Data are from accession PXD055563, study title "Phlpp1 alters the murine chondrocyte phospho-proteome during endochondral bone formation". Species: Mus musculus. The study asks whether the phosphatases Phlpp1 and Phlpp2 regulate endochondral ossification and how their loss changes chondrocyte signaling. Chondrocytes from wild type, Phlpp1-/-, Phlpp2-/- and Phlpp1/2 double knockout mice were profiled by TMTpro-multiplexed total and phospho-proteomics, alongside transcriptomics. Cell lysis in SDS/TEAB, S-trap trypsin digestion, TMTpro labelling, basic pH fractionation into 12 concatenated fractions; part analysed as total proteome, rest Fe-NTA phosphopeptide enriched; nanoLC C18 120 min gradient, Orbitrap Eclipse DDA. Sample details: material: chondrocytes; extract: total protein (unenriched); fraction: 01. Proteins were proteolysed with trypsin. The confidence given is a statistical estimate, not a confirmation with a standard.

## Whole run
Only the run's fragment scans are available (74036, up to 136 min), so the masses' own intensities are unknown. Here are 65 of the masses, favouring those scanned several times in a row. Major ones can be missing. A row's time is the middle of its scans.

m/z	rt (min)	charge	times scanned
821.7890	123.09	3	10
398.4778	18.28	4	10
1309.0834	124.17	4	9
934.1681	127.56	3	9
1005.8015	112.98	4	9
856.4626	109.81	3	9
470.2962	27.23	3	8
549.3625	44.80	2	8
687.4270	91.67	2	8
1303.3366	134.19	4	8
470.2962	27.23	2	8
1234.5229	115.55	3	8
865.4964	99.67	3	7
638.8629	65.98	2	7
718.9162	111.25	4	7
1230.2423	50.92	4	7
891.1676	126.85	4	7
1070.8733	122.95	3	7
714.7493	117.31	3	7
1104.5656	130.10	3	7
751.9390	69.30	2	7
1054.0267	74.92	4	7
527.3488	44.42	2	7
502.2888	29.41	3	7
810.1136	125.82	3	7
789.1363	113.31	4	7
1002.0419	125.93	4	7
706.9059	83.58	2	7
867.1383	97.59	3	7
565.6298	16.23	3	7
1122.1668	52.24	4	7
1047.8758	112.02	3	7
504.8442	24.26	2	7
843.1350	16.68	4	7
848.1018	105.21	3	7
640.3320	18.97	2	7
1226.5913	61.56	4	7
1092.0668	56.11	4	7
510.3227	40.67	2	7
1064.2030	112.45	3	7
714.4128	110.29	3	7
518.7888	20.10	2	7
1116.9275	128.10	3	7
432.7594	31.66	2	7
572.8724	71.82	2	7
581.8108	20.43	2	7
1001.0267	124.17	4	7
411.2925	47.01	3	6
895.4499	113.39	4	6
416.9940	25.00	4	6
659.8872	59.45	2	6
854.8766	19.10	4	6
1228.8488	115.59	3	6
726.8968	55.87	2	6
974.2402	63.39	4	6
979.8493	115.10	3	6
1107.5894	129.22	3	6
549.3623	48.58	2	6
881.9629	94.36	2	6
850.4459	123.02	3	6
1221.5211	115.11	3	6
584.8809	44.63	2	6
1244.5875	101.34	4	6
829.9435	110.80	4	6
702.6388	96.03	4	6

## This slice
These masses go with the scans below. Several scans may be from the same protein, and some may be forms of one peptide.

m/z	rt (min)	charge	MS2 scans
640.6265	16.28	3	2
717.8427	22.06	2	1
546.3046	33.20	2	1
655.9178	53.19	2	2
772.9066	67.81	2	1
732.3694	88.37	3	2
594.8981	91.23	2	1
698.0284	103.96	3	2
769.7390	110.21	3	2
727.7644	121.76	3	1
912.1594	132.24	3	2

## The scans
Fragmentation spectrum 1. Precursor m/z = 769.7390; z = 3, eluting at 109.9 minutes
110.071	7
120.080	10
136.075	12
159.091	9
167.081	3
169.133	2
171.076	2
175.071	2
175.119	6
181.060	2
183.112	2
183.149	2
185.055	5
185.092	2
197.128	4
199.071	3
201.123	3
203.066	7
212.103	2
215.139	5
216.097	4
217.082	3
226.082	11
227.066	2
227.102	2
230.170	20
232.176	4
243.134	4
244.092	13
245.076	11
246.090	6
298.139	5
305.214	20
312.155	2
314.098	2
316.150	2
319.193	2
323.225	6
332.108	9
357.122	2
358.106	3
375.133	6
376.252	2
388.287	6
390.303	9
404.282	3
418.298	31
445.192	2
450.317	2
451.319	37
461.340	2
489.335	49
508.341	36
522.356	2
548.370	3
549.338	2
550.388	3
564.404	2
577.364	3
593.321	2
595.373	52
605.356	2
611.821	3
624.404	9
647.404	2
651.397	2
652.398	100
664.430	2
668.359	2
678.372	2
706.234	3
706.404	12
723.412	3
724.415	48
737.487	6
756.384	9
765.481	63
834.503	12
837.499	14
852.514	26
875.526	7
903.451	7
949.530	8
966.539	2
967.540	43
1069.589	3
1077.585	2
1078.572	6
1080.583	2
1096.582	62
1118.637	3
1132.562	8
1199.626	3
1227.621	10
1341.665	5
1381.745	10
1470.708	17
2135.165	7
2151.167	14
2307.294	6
Matched peaks: 451.319 = y1 +K(+304.21); 508.341 = y2 +G; 595.373 = y3 +S; 724.415 = y4 +E; 837.499 = y5 +I; 966.539 = y6 +E; 1080.583 = y7 +N; 418.298 = b1 +(+304.21)-L; 489.335 = b2 +A; 652.398 = b3 +Y; 765.481 = b4 +L; 852.514 = b5 +S; 967.540 = b6 +D; 1096.582 = b7 +E; 1227.621 = b8 +M; 1341.665 = b9 +N; 1470.708 = b10 +E; 577.364 = y3-H2O; 706.404 = y4-H2O; 834.503 = b5-H2O; 949.530 = b6-H2O; 1078.572 = b7-H2O; 390.303 = a1; 461.340 = a2; 624.404 = a3; 737.487 = a4; 1199.626 = a8; 175.071 = int(SD-CO); 183.112 = int(LS-H2O); 185.055 = int(SD-H2O); 199.071 = int(ES-H2O); 201.123 = int(LS); 203.066 = int(SD); 215.139 = int(EI-CO); 216.097 = int(NE-CO); 217.082 = int(ES); 226.082 = int(NE-H2O); 227.066 = int(DE-H2O); 243.134 = int(EI); 244.092 = int(NE); 245.076 = int(DE); 246.090 = int(MN); 298.139 = int(LSD-H2O); 314.098 = int(SDE-H2O); 316.150 = int(LSD); 332.108 = int(SDE); 357.122 = int(EMN-H2O); 375.133 = int(EMN); 445.192 = int(LSDE); 136.075 = Imm-Y; 305.214 = whole tag
Putative peptide: (+304.21)-LAYLSDEMNEIESGK(+304.21)
P(correct): 0.99
Protein: Exosome complex exonuclease RRP44 (Dis3, Q9CSH3)

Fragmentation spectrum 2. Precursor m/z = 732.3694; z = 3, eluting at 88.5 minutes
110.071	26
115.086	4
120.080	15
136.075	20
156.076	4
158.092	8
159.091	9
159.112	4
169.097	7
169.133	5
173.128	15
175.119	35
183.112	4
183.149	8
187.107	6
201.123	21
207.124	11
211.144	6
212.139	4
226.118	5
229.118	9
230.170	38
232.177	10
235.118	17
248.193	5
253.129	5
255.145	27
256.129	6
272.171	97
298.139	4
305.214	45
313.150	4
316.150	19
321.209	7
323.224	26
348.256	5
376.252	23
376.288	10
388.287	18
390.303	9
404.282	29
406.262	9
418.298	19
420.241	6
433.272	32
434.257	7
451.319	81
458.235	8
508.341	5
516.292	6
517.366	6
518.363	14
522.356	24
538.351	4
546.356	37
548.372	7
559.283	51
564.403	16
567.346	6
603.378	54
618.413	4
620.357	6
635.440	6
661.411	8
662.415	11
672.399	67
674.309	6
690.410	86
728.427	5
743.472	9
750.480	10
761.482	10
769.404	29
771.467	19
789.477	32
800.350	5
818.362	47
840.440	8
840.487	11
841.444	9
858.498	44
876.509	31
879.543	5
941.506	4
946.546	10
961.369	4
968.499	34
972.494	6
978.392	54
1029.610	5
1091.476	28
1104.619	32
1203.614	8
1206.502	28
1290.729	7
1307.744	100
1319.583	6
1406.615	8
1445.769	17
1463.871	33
Matched peaks: 175.119 = y1 +R; 272.171 = y2 +P; 458.235 = y4 +GE; 559.283 = y5 +T; 674.309 = y6 +D; 818.362 = y8 +SG; 978.392 = y9 +C(+57.02); 1091.476 = y10 +L; 1206.502 = y11 +D; 1319.583 = y12 +L; 1406.615 = y13 +S; 376.252 = b1 +(+304.21)-A; 433.272 = b2 +G; 546.356 = b3 +L; 603.378 = b4 +G; 690.410 = b5 +S; 789.477 = b6 +V; 876.509 = b7 +S; 1104.619 = b9 +LD; 158.092 = y1-NH3; 255.145 = y2-NH3; 800.350 = y8-H2O; 961.369 = y9-NH3; 672.399 = b5-H2O; 771.467 = b6-H2O; 858.498 = b7-H2O; 348.256 = a1; 518.363 = a3; 662.415 = a5; 761.482 = a6; 159.112 = int(SV-CO); 169.097 = int(SV-H2O); 173.128 = int(SL-CO); 183.112 = int(SL-H2O); 187.107 = int(SV); 201.123 = int(SL); 229.118 = int(LD); 298.139 = int(SLD-H2O); 316.150 = int(SLD); 305.214 = whole tag
Putative peptide: (+304.21)-AGLGSVSLDLC(+57.02)SGDTGEPR
P(correct): 0.99
Protein: eEF1A lysine and N-terminal methyltransferase (Mettl13, Q91YR5)

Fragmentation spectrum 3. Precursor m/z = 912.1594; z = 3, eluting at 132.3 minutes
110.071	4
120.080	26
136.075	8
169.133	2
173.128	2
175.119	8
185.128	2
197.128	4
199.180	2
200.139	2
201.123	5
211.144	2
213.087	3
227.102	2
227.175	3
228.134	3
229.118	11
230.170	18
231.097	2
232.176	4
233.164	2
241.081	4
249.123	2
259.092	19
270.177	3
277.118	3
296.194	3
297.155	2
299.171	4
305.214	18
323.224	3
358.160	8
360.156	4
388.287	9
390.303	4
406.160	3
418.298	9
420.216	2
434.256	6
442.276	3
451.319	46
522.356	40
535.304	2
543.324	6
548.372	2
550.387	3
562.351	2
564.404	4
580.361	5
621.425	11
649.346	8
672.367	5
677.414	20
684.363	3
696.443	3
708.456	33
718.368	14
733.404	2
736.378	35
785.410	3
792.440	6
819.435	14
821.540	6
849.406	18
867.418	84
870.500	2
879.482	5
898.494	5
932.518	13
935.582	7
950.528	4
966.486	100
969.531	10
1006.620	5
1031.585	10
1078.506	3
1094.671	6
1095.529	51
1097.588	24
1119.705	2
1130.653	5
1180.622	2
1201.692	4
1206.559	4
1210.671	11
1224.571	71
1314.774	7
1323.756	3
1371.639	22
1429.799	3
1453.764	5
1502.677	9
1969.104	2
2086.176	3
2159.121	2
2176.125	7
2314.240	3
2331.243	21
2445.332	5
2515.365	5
Matched peaks: 451.319 = y1 +K(+304.21); 522.356 = y2 +A; 621.425 = y3 +V; 708.456 = y4 +S; 821.540 = y5 +I; 935.582 = y6 +N; 1006.620 = y7 +A; 1119.705 = y8 +L; 434.256 = b1 +(+304.21)-E; 535.304 = b2 +T; 649.346 = b3 +N; 736.378 = b4 +S; 867.418 = b5 +M; 966.486 = b6 +V; 1095.529 = b7 +E; 1224.571 = b8 +E; 1371.639 = b9 +F; 1502.677 = b10 +M; 718.368 = b4-H2O; 849.406 = b5-H2O; 1078.506 = b7-NH3; 1206.559 = b8-H2O; 173.128 = int(IS-CO); 185.128 = int(LA); 199.180 = int(LL-CO); 200.139 = int(NI-CO); 201.123 = int(IS); 227.175 = int(LL); 228.134 = int(NI); 229.118 = int(VE); 231.097 = int(EE-CO); 241.081 = int(EE-H2O); 249.123 = int(EF-CO); 259.092 = int(EE); 277.118 = int(EF); 299.171 = int(LAN); 358.160 = int(VEE); 360.156 = int(MVE); 406.160 = int(EEF); 120.080 = Imm-F; 305.214 = whole tag
Putative peptide: (+304.21)-ETNSMVEEFMLLANISVAK(+304.21)
P(correct): 0.99
Protein: Exosome complex exonuclease RRP44 (Dis3, Q9CSH3)

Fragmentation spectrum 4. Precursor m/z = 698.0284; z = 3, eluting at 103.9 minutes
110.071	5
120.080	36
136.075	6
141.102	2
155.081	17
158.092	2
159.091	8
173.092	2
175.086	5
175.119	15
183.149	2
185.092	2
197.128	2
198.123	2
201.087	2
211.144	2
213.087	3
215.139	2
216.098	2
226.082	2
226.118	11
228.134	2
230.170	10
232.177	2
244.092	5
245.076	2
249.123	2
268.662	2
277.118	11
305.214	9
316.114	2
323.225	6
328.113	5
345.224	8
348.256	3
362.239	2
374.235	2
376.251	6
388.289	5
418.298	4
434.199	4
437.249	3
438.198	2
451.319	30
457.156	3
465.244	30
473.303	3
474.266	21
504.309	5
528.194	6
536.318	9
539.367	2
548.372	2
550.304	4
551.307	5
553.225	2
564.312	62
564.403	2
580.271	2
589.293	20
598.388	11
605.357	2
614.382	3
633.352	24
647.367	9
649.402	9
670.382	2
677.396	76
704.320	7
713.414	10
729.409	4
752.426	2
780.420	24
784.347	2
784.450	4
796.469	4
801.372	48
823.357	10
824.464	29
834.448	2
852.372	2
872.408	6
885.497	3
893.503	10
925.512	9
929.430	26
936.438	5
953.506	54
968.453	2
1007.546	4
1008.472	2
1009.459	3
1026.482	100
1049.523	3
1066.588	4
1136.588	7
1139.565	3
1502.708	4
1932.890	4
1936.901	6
Matched peaks: 175.119 = y1 +R; 345.224 = y3 +AV; 474.266 = y4 +E; 589.293 = y5 +D; 704.320 = y6 +D; 801.372 = y7 +P; 872.408 = y8 +A; 929.430 = y9 +G; 1026.482 = y10 +P; 1139.565 = y11 +I; 465.244 = b1 +(+304.21)-C(+57.02); 564.312 = b2 +V; 677.396 = b3 +I; 824.464 = b4 +F; 953.506 = b5 +E; 1066.588 = b6 +I; 158.092 = y1-NH3; 784.347 = y7-NH3; 1008.472 = y10-H2O; 1009.459 = y10-NH3; 437.249 = a1; 536.318 = a2; 649.402 = a3; 796.469 = a4; 925.512 = a5; 155.081 = int(PG); 173.092 = int(EA-CO); 183.149 = int(IP-CO); 185.092 = int(PD-CO); 201.087 = int(EA); 211.144 = int(IP); 213.087 = int(PD); 226.118 = int(PGA); 245.076 = int(DE); 249.123 = int(FE-CO); 277.118 = int(FE); 316.114 = int(DEA); 328.113 = int(PDD); 438.198 = int(PGAPD); 457.156 = int(PDDE); 528.194 = int(PDDEA); 553.225 = int(PGAPDD); 120.080 = Imm-F; 305.214 = whole tag
Putative peptide: (+304.21)-C(+57.02)VIFEIPGAPDDEAVR
P(correct): 0.99
Protein: Splicing factor 45 (Rbm17, Q8JZX4)

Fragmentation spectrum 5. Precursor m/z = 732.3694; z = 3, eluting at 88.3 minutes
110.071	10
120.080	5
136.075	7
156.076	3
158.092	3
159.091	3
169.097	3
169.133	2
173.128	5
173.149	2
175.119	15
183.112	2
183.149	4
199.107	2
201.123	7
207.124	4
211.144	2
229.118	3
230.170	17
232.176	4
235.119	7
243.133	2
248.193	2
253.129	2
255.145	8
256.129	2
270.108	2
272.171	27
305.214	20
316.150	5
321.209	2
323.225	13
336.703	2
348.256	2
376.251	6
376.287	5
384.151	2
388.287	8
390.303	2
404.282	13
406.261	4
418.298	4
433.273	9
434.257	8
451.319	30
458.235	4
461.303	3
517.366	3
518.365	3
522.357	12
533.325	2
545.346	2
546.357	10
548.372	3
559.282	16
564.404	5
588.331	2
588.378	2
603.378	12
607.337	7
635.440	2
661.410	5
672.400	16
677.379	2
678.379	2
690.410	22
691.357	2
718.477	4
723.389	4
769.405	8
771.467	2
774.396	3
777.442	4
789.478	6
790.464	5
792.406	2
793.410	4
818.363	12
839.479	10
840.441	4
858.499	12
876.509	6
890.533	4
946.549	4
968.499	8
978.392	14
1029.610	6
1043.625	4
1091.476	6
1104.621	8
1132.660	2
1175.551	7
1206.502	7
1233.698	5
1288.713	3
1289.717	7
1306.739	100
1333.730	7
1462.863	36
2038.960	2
Same precursor as scan 2 and at about the same time. Shared peaks include that scan's y1, y2, y4, y5, y8, y9, y10 and y11.
Matched peaks: 175.119 = y1 +R; 272.171 = y2 +P; 458.235 = y4 +GE; 559.282 = y5 +T; 818.363 = y8 +SGD; 978.392 = y9 +C(+57.02); 1091.476 = y10 +L; 1206.502 = y11 +D; 376.251 = b1 +(+304.21)-A; 433.273 = b2 +G; 546.357 = b3 +L; 603.378 = b4 +G; 690.410 = b5 +S; 789.478 = b6 +V; 876.509 = b7 +S; 1104.621 = b9 +LD; 158.092 = y1-NH3; 255.145 = y2-NH3; 672.400 = b5-H2O; 771.467 = b6-H2O; 858.499 = b7-H2O; 348.256 = a1; 518.365 = a3; 316.150 = int(SLD); 305.214 = whole tag
Putative peptide: (+304.21)-AGLGSVSLDLC(+57.02)SGDTGEPR
P(correct): 0.99
Protein: eEF1A lysine and N-terminal methyltransferase (Mettl13, Q91YR5)

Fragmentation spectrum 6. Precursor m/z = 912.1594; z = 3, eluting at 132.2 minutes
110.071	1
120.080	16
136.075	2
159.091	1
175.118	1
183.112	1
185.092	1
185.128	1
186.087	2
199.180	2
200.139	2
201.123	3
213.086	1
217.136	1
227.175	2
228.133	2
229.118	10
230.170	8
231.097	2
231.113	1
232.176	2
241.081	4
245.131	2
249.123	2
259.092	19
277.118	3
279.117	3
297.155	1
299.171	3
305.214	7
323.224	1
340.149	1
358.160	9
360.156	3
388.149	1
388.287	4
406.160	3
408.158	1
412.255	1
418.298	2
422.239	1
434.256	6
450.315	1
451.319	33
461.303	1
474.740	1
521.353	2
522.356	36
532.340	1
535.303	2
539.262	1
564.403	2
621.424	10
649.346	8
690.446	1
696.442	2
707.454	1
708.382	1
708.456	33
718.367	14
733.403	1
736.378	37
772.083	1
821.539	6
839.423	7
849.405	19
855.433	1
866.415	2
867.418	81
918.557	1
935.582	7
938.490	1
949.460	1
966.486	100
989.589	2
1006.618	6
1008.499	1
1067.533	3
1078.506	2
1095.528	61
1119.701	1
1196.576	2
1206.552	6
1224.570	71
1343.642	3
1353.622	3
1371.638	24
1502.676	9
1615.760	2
The same precursor as scan 3 and at about the same time. Recurring here: that scan's y1, y2, y3, y4, y5, y6, y7 and y8.
Matched peaks: 451.319 = y1 +K(+304.21); 522.356 = y2 +A; 621.424 = y3 +V; 708.456 = y4 +S; 821.539 = y5 +I; 935.582 = y6 +N; 1006.618 = y7 +A; 1119.701 = y8 +L; 434.256 = b1 +(+304.21)-E; 535.303 = b2 +T; 649.346 = b3 +N; 736.378 = b4 +S; 867.418 = b5 +M; 966.486 = b6 +V; 1095.528 = b7 +E; 1224.570 = b8 +E; 1371.638 = b9 +F; 1502.676 = b10 +M; 1615.760 = b11 +L; 690.446 = y4-H2O; 918.557 = y6-NH3; 989.589 = y7-NH3; 718.367 = b4-H2O; 849.405 = b5-H2O; 949.460 = b6-NH3; 1078.506 = b7-NH3; 1206.552 = b8-H2O; 1353.622 = b9-H2O; 708.382 = a4; 839.423 = a5; 938.490 = a6; 1067.533 = a7; 1196.576 = a8; 1343.642 = a9; 183.112 = int(IS-H2O); 185.128 = int(LA); 186.087 = int(AN); 199.180 = int(LL-CO); 200.139 = int(NI-CO); 201.123 = int(IS); 217.136 = int(ML-CO); 227.175 = int(LL); 228.133 = int(NI); 229.118 = int(VE); 231.097 = int(EE-CO); 241.081 = int(EE-H2O); 245.131 = int(ML); 249.123 = int(EF-CO); 259.092 = int(EE); 277.118 = int(EF); 279.117 = int(FM); 299.171 = int(LAN); 340.149 = int(VEE-H2O); 358.160 = int(VEE); 360.156 = int(MVE); 388.149 = int(EEF-H2O); 406.160 = int(EEF); 408.158 = int(EFM); 412.255 = int(LLAN); 120.080 = Imm-F; 305.214 = whole tag
Putative peptide: (+304.21)-ETNSMVEEFMLLANISVAK(+304.21)
P(correct): 0.99
Protein: Exosome complex exonuclease RRP44 (Dis3, Q9CSH3)

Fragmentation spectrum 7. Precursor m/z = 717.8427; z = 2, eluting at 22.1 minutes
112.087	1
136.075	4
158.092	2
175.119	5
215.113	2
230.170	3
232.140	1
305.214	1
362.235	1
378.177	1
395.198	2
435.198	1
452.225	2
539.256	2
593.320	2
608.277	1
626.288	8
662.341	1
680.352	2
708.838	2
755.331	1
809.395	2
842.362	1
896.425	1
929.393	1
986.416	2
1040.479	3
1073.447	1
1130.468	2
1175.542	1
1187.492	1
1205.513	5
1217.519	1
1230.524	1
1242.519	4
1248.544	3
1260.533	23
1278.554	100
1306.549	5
Matched peaks: 175.119 = y1 +R; 232.140 = y2 +G; 452.225 = y4 +GY; 539.256 = y5 +S; 626.288 = y6 +S; 755.331 = y7 +Q(+0.98); 842.362 = y8 +S; 929.393 = y9 +S; 986.416 = y10 +G; 1073.447 = y11 +S; 362.235 = b1 +(+304.21)-G; 593.320 = b4 +SGS; 680.352 = b5 +S; 809.395 = b6 +Q(+0.98); 896.425 = b7 +S; 1040.479 = b9 +SG; 158.092 = y1-NH3; 215.113 = y2-NH3; 435.198 = y4-NH3; 608.277 = y6-H2O; 662.341 = b5-H2O; 708.838 = prec-H2O++; 112.087 = Imm-R-NH3; 136.075 = Imm-Y; 305.214 = whole tag
Putative peptide: (+304.21)-GSGSSQ(+0.98)SSGYGR
P(correct): 0.99
Protein: Hornerin (HRNR, Q86YZ3, Homo sapiens), a common contaminant

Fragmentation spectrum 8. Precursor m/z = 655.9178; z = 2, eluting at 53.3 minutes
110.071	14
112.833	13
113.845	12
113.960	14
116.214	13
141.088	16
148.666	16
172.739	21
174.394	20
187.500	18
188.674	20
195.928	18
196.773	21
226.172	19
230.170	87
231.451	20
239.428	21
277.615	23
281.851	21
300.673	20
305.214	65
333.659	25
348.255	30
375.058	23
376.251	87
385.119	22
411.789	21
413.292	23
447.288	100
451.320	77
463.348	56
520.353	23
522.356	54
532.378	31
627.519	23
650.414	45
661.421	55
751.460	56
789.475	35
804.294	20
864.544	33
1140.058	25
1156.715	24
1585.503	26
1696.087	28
Matched peaks: 451.320 = y1 +K(+304.21); 522.356 = y2 +A; 650.414 = y3 +Q; 751.460 = y4 +T; 864.544 = y5 +L; 376.251 = b1 +(+304.21)-A; 447.288 = b2 +A; 661.421 = b4 +LT; 789.475 = b5 +Q; 348.255 = a1; 532.378 = a3; 305.214 = whole tag
Putative peptide: (+304.21)-AALTQAK(+304.21)
P(correct): 0.99
Protein: Splicing factor 45 (Rbm17, Q8JZX4) (or a close relative)

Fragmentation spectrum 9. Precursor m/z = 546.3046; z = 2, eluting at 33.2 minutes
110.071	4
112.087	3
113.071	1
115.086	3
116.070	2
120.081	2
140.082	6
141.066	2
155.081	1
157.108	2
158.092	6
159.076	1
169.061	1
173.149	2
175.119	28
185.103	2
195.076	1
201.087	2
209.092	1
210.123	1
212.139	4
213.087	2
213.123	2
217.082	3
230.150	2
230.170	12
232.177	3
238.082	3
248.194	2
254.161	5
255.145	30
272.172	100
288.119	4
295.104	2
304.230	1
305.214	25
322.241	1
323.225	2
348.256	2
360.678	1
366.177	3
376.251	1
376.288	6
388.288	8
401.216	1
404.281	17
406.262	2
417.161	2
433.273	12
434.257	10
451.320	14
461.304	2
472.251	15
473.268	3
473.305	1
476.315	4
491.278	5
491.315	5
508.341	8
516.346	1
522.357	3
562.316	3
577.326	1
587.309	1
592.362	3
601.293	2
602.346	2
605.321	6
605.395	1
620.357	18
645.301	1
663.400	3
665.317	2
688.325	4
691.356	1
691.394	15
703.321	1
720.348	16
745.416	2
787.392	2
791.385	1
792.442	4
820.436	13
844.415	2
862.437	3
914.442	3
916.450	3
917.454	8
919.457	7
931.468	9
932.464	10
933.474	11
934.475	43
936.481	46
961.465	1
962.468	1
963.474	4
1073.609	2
Matched peaks: 175.119 = y1 +R; 272.172 = y2 +P; 401.216 = y3 +E; 472.251 = y4 +A; 601.293 = y5 +E; 688.325 = y6 +S; 404.281 = b1 +(+304.21)-V; 491.315 = b2 +S; 620.357 = b3 +E; 691.394 = b4 +A; 820.436 = b5 +E; 157.108 = y1-H2O; 158.092 = y1-NH3; 254.161 = y2-H2O; 255.145 = y2-NH3; 473.305 = b2-H2O; 602.346 = b3-H2O; 376.288 = a1; 592.362 = a3; 663.400 = a4; 792.442 = a5; 201.087 = int(EA); 217.082 = int(SE); 288.119 = int(SEA); 417.161 = int(SEAE); 112.087 = Imm-R-NH3; 305.214 = whole tag
Putative peptide: (+304.21)-VSEAEPR
P(correct): 0.99
Protein: eEF1A lysine and N-terminal methyltransferase (Mettl13, Q91YR5)

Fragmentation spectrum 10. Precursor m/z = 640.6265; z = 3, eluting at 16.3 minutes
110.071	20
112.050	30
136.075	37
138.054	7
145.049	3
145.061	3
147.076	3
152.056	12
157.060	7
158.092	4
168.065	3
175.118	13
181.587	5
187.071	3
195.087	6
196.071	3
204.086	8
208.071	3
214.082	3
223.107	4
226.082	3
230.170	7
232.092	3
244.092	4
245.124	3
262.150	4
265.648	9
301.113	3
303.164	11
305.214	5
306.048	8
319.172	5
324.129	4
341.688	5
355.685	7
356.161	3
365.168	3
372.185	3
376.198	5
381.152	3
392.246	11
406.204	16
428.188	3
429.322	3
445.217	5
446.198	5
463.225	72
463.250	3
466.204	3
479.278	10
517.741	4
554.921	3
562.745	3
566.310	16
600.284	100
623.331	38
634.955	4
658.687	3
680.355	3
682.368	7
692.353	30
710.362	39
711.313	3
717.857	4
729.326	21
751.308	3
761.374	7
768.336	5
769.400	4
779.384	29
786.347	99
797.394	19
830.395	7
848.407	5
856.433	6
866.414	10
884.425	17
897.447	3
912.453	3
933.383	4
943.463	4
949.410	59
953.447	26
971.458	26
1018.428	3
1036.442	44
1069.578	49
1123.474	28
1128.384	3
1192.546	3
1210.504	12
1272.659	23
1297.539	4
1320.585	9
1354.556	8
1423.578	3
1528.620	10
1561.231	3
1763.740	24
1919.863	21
Matched peaks: 175.118 = y1 +R; 262.150 = y2 +S; 319.172 = y3 +G; 406.204 = y4 +S; 463.225 = y5 +G; 600.284 = y6 +H; 729.326 = y7 +Q(+0.98); 365.168 = y7++; 786.347 = y8 +G; 949.410 = y9 +Y; 1036.442 = y10 +S; 1123.474 = y11 +S; 1210.504 = y12 +S; 1297.539 = y13 +S; 1354.556 = y14 +G; 1528.620 = y16 +SS; 392.246 = b1 +(+304.21)-S; 479.278 = b2 +S; 566.310 = b3 +S; 623.331 = b4 +G; 710.362 = b5 +S; 797.394 = b6 +S; 884.425 = b7 +S; 971.458 = b8 +S; 1320.585 = b11 +YGQ(+0.98); 158.092 = y1-NH3; 245.124 = y2-NH3; 445.217 = y5-H2O; 446.198 = y5-NH3; 711.313 = y7-H2O; 356.161 = y7-H2O++; 768.336 = y8-H2O; 466.204 = y9-H2O++; 1018.428 = y10-H2O; 1423.578 = y15-H2O; 692.353 = b5-H2O; 779.384 = b6-H2O; 866.414 = b7-H2O; 953.447 = b8-H2O; 682.368 = a5; 769.400 = a6; 856.433 = a7; 943.463 = a8; 634.955 = prec-NH3+++; 1919.863 = prec; 145.061 = int(SG); 187.071 = int(GQ(+0.98)); 195.087 = int(HG); 214.082 = int(SSG-H2O); 232.092 = int(SSG); 324.129 = int(GQ(+0.98)H); 381.152 = int(GQ(+0.98)HG); 110.071 = Imm-H; 136.075 = Imm-Y; 305.214 = whole tag
Putative peptide: (+304.21)-SSSGSSSSYGQ(+0.98)HGSGSR
P(correct): 0.99
Protein: Hornerin (HRNR, Q86YZ3, Homo sapiens), a common contaminant

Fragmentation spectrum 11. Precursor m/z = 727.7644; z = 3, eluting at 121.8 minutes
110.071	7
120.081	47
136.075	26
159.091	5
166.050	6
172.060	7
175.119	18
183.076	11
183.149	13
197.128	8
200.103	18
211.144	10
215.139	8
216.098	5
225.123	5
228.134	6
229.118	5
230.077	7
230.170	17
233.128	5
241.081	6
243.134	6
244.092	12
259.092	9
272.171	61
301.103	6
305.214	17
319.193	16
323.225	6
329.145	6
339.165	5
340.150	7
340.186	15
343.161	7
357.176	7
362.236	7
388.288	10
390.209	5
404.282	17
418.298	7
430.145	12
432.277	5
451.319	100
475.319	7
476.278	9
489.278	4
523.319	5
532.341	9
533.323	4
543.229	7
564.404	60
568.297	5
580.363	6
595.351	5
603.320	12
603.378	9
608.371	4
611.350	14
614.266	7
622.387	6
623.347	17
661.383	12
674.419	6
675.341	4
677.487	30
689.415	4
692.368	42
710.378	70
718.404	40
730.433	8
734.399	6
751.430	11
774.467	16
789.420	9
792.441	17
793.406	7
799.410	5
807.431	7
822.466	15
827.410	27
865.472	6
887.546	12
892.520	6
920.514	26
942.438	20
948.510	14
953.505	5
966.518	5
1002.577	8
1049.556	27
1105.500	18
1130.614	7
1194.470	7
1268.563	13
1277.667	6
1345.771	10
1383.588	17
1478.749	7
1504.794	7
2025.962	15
Matched peaks: 451.319 = y1 +K(+304.21); 564.404 = y2 +L; 677.487 = y3 +L; 362.236 = b1 +(+304.21)-G; 476.278 = b2 +N; 623.347 = b3 +F; 710.378 = b4 +S; 807.431 = b5 +P; 920.514 = b6 +I; 1049.556 = b7 +E; 1277.667 = b9 +LD; 1504.794 = b11 +NL; 622.387 = y8-H2O++; 692.368 = b4-H2O; 789.420 = b5-H2O; 595.351 = a3; 892.520 = a6; 340.186 = int(PIE); 343.161 = int(LDN); 568.297 = int(PIELD); 120.081 = Imm-F; 305.214 = whole tag
Putative peptide: (+304.21)-GNFSPIELDNLLLK(+304.21)
P(correct): 0.99
Protein: Rho GTPase-activating protein 29 (Arhgap29, Q8CGF1)

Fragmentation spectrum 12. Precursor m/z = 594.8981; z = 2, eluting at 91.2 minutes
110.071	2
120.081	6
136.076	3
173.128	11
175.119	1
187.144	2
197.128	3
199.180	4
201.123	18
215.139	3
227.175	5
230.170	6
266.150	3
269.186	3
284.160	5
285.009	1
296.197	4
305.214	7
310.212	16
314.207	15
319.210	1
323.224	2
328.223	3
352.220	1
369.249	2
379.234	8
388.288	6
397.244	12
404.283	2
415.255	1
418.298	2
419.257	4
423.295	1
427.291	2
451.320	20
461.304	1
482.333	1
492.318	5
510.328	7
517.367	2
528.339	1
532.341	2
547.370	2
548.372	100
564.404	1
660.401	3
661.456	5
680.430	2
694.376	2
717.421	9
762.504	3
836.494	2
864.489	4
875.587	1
Matched peaks: 451.320 = y1 +K(+304.21); 548.372 = y2 +P; 661.456 = y3 +I; 762.504 = y4 +T; 875.587 = y5 +L; 201.123 = b2 +SI; 314.207 = b3 +I; 427.291 = b4 +L; 528.339 = b5 +T; 296.197 = b3-H2O; 510.328 = b5-H2O; 173.128 = a2; 187.144 = int(LT-CO); 197.128 = int(LT-H2O); 199.180 = int(II-CO); 215.139 = int(LT); 227.175 = int(II); 310.212 = int(ILT-H2O); 328.223 = int(ILT); 305.214 = whole tag
Putative peptide: SIILTIPK(+304.21)
P(correct): 0.99
Protein: Coagulation factor XIII A chain (F13a1, Q8BH61)

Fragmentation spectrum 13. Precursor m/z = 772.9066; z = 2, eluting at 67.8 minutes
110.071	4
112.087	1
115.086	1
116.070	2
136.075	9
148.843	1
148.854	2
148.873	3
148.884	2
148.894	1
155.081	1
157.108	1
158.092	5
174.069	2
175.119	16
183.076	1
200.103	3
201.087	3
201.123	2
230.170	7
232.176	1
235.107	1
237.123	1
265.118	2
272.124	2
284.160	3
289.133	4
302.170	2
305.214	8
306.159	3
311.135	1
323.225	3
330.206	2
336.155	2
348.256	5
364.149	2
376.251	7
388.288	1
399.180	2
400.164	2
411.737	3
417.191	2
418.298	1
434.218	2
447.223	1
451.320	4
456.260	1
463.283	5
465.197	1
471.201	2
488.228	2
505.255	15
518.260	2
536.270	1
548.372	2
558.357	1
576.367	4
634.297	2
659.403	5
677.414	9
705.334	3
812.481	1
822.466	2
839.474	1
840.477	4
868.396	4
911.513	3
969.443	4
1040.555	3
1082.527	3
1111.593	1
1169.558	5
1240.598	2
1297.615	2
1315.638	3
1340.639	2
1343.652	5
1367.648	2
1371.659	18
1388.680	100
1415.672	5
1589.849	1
Matched peaks: 175.119 = y1 +R; 306.159 = y2 +M; 434.218 = y3 +Q; 505.255 = y4 +A; 634.297 = y5 +E; 705.334 = y6 +A; 868.396 = y7 +Y; 969.443 = y8 +T; 1082.527 = y9 +L; 1169.558 = y10 +S; 376.251 = b1 +(+304.21)-A; 463.283 = b2 +S; 576.367 = b3 +L; 677.414 = b4 +T; 840.477 = b5 +Y; 911.513 = b6 +A; 1040.555 = b7 +E; 1111.593 = b8 +A; 157.108 = y1-H2O; 158.092 = y1-NH3; 289.133 = y2-NH3; 417.191 = y3-NH3; 488.228 = y4-NH3; 558.357 = b3-H2O; 659.403 = b4-H2O; 822.466 = b5-H2O; 348.256 = a1; 548.372 = a3; 812.481 = a5; 272.124 = int(AEA); 284.160 = int(SLT-H2O); 302.170 = int(SLT); 336.155 = int(TYA); 364.149 = int(YAE); 465.197 = int(TYAE); 112.087 = Imm-R-NH3; 136.075 = Imm-Y; 305.214 = whole tag
Putative peptide: (+304.21)-ASLTYAEAQMR
P(correct): 0.99
Protein: Exosome complex exonuclease RRP44 (Dis3, Q9CSH3)

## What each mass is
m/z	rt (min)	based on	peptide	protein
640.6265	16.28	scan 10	(+304.21)-SSSGSSSSYGQ(+0.98)HGSGSR	HRNR of Homo sapiens, a contaminant
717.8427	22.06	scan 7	(+304.21)-GSGSSQ(+0.98)SSGYGR	HRNR of Homo sapiens, a contaminant
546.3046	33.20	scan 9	(+304.21)-VSEAEPR	Mettl13
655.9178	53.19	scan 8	(+304.21)-AALTQAK(+304.21)	Rbm17 (or a close relative)
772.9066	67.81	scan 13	(+304.21)-ASLTYAEAQMR	Dis3
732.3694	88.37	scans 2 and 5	(+304.21)-AGLGSVSLDLC(+57.02)SGDTGEPR	Mettl13
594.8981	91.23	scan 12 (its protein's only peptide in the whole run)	SIILTIPK(+304.21)	F13a1 (rests on one peptide)
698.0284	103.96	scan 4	(+304.21)-C(+57.02)VIFEIPGAPDDEAVR	Rbm17
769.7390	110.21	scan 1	(+304.21)-LAYLSDEMNEIESGK(+304.21)	Dis3
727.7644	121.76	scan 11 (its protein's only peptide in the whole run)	(+304.21)-GNFSPIELDNLLLK(+304.21)	Arhgap29 (rests on one peptide)
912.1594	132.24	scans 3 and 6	(+304.21)-ETNSMVEEFMLLANISVAK(+304.21)	Dis3

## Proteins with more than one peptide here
- Scans 1, 3, 6 and 13: 3 peptides of Exosome complex exonuclease RRP44 (Dis3, Q9CSH3). These scans cover residues 211-225, 586-596 and 658-676 of its 958 residues.
- Scans 2, 5 and 9: 2 peptides of eEF1A lysine and N-terminal methyltransferase (Mettl13, Q91YR5). These scans cover residues 193-199 and 263-281 of its 698 residues.
- Scans 4 and 8: 2 peptides of Splicing factor 45 (Rbm17, Q8JZX4). These scans cover residues 35-41 and 343-358 of its 405 residues. 1 of the peptides could also come from a close relative.
- Scans 7 and 10: 2 peptides of Hornerin (HRNR, Q86YZ3, Homo sapiens), a common contaminant. These scans cover residues 275-291 and 1106-1117 of its 2850 residues.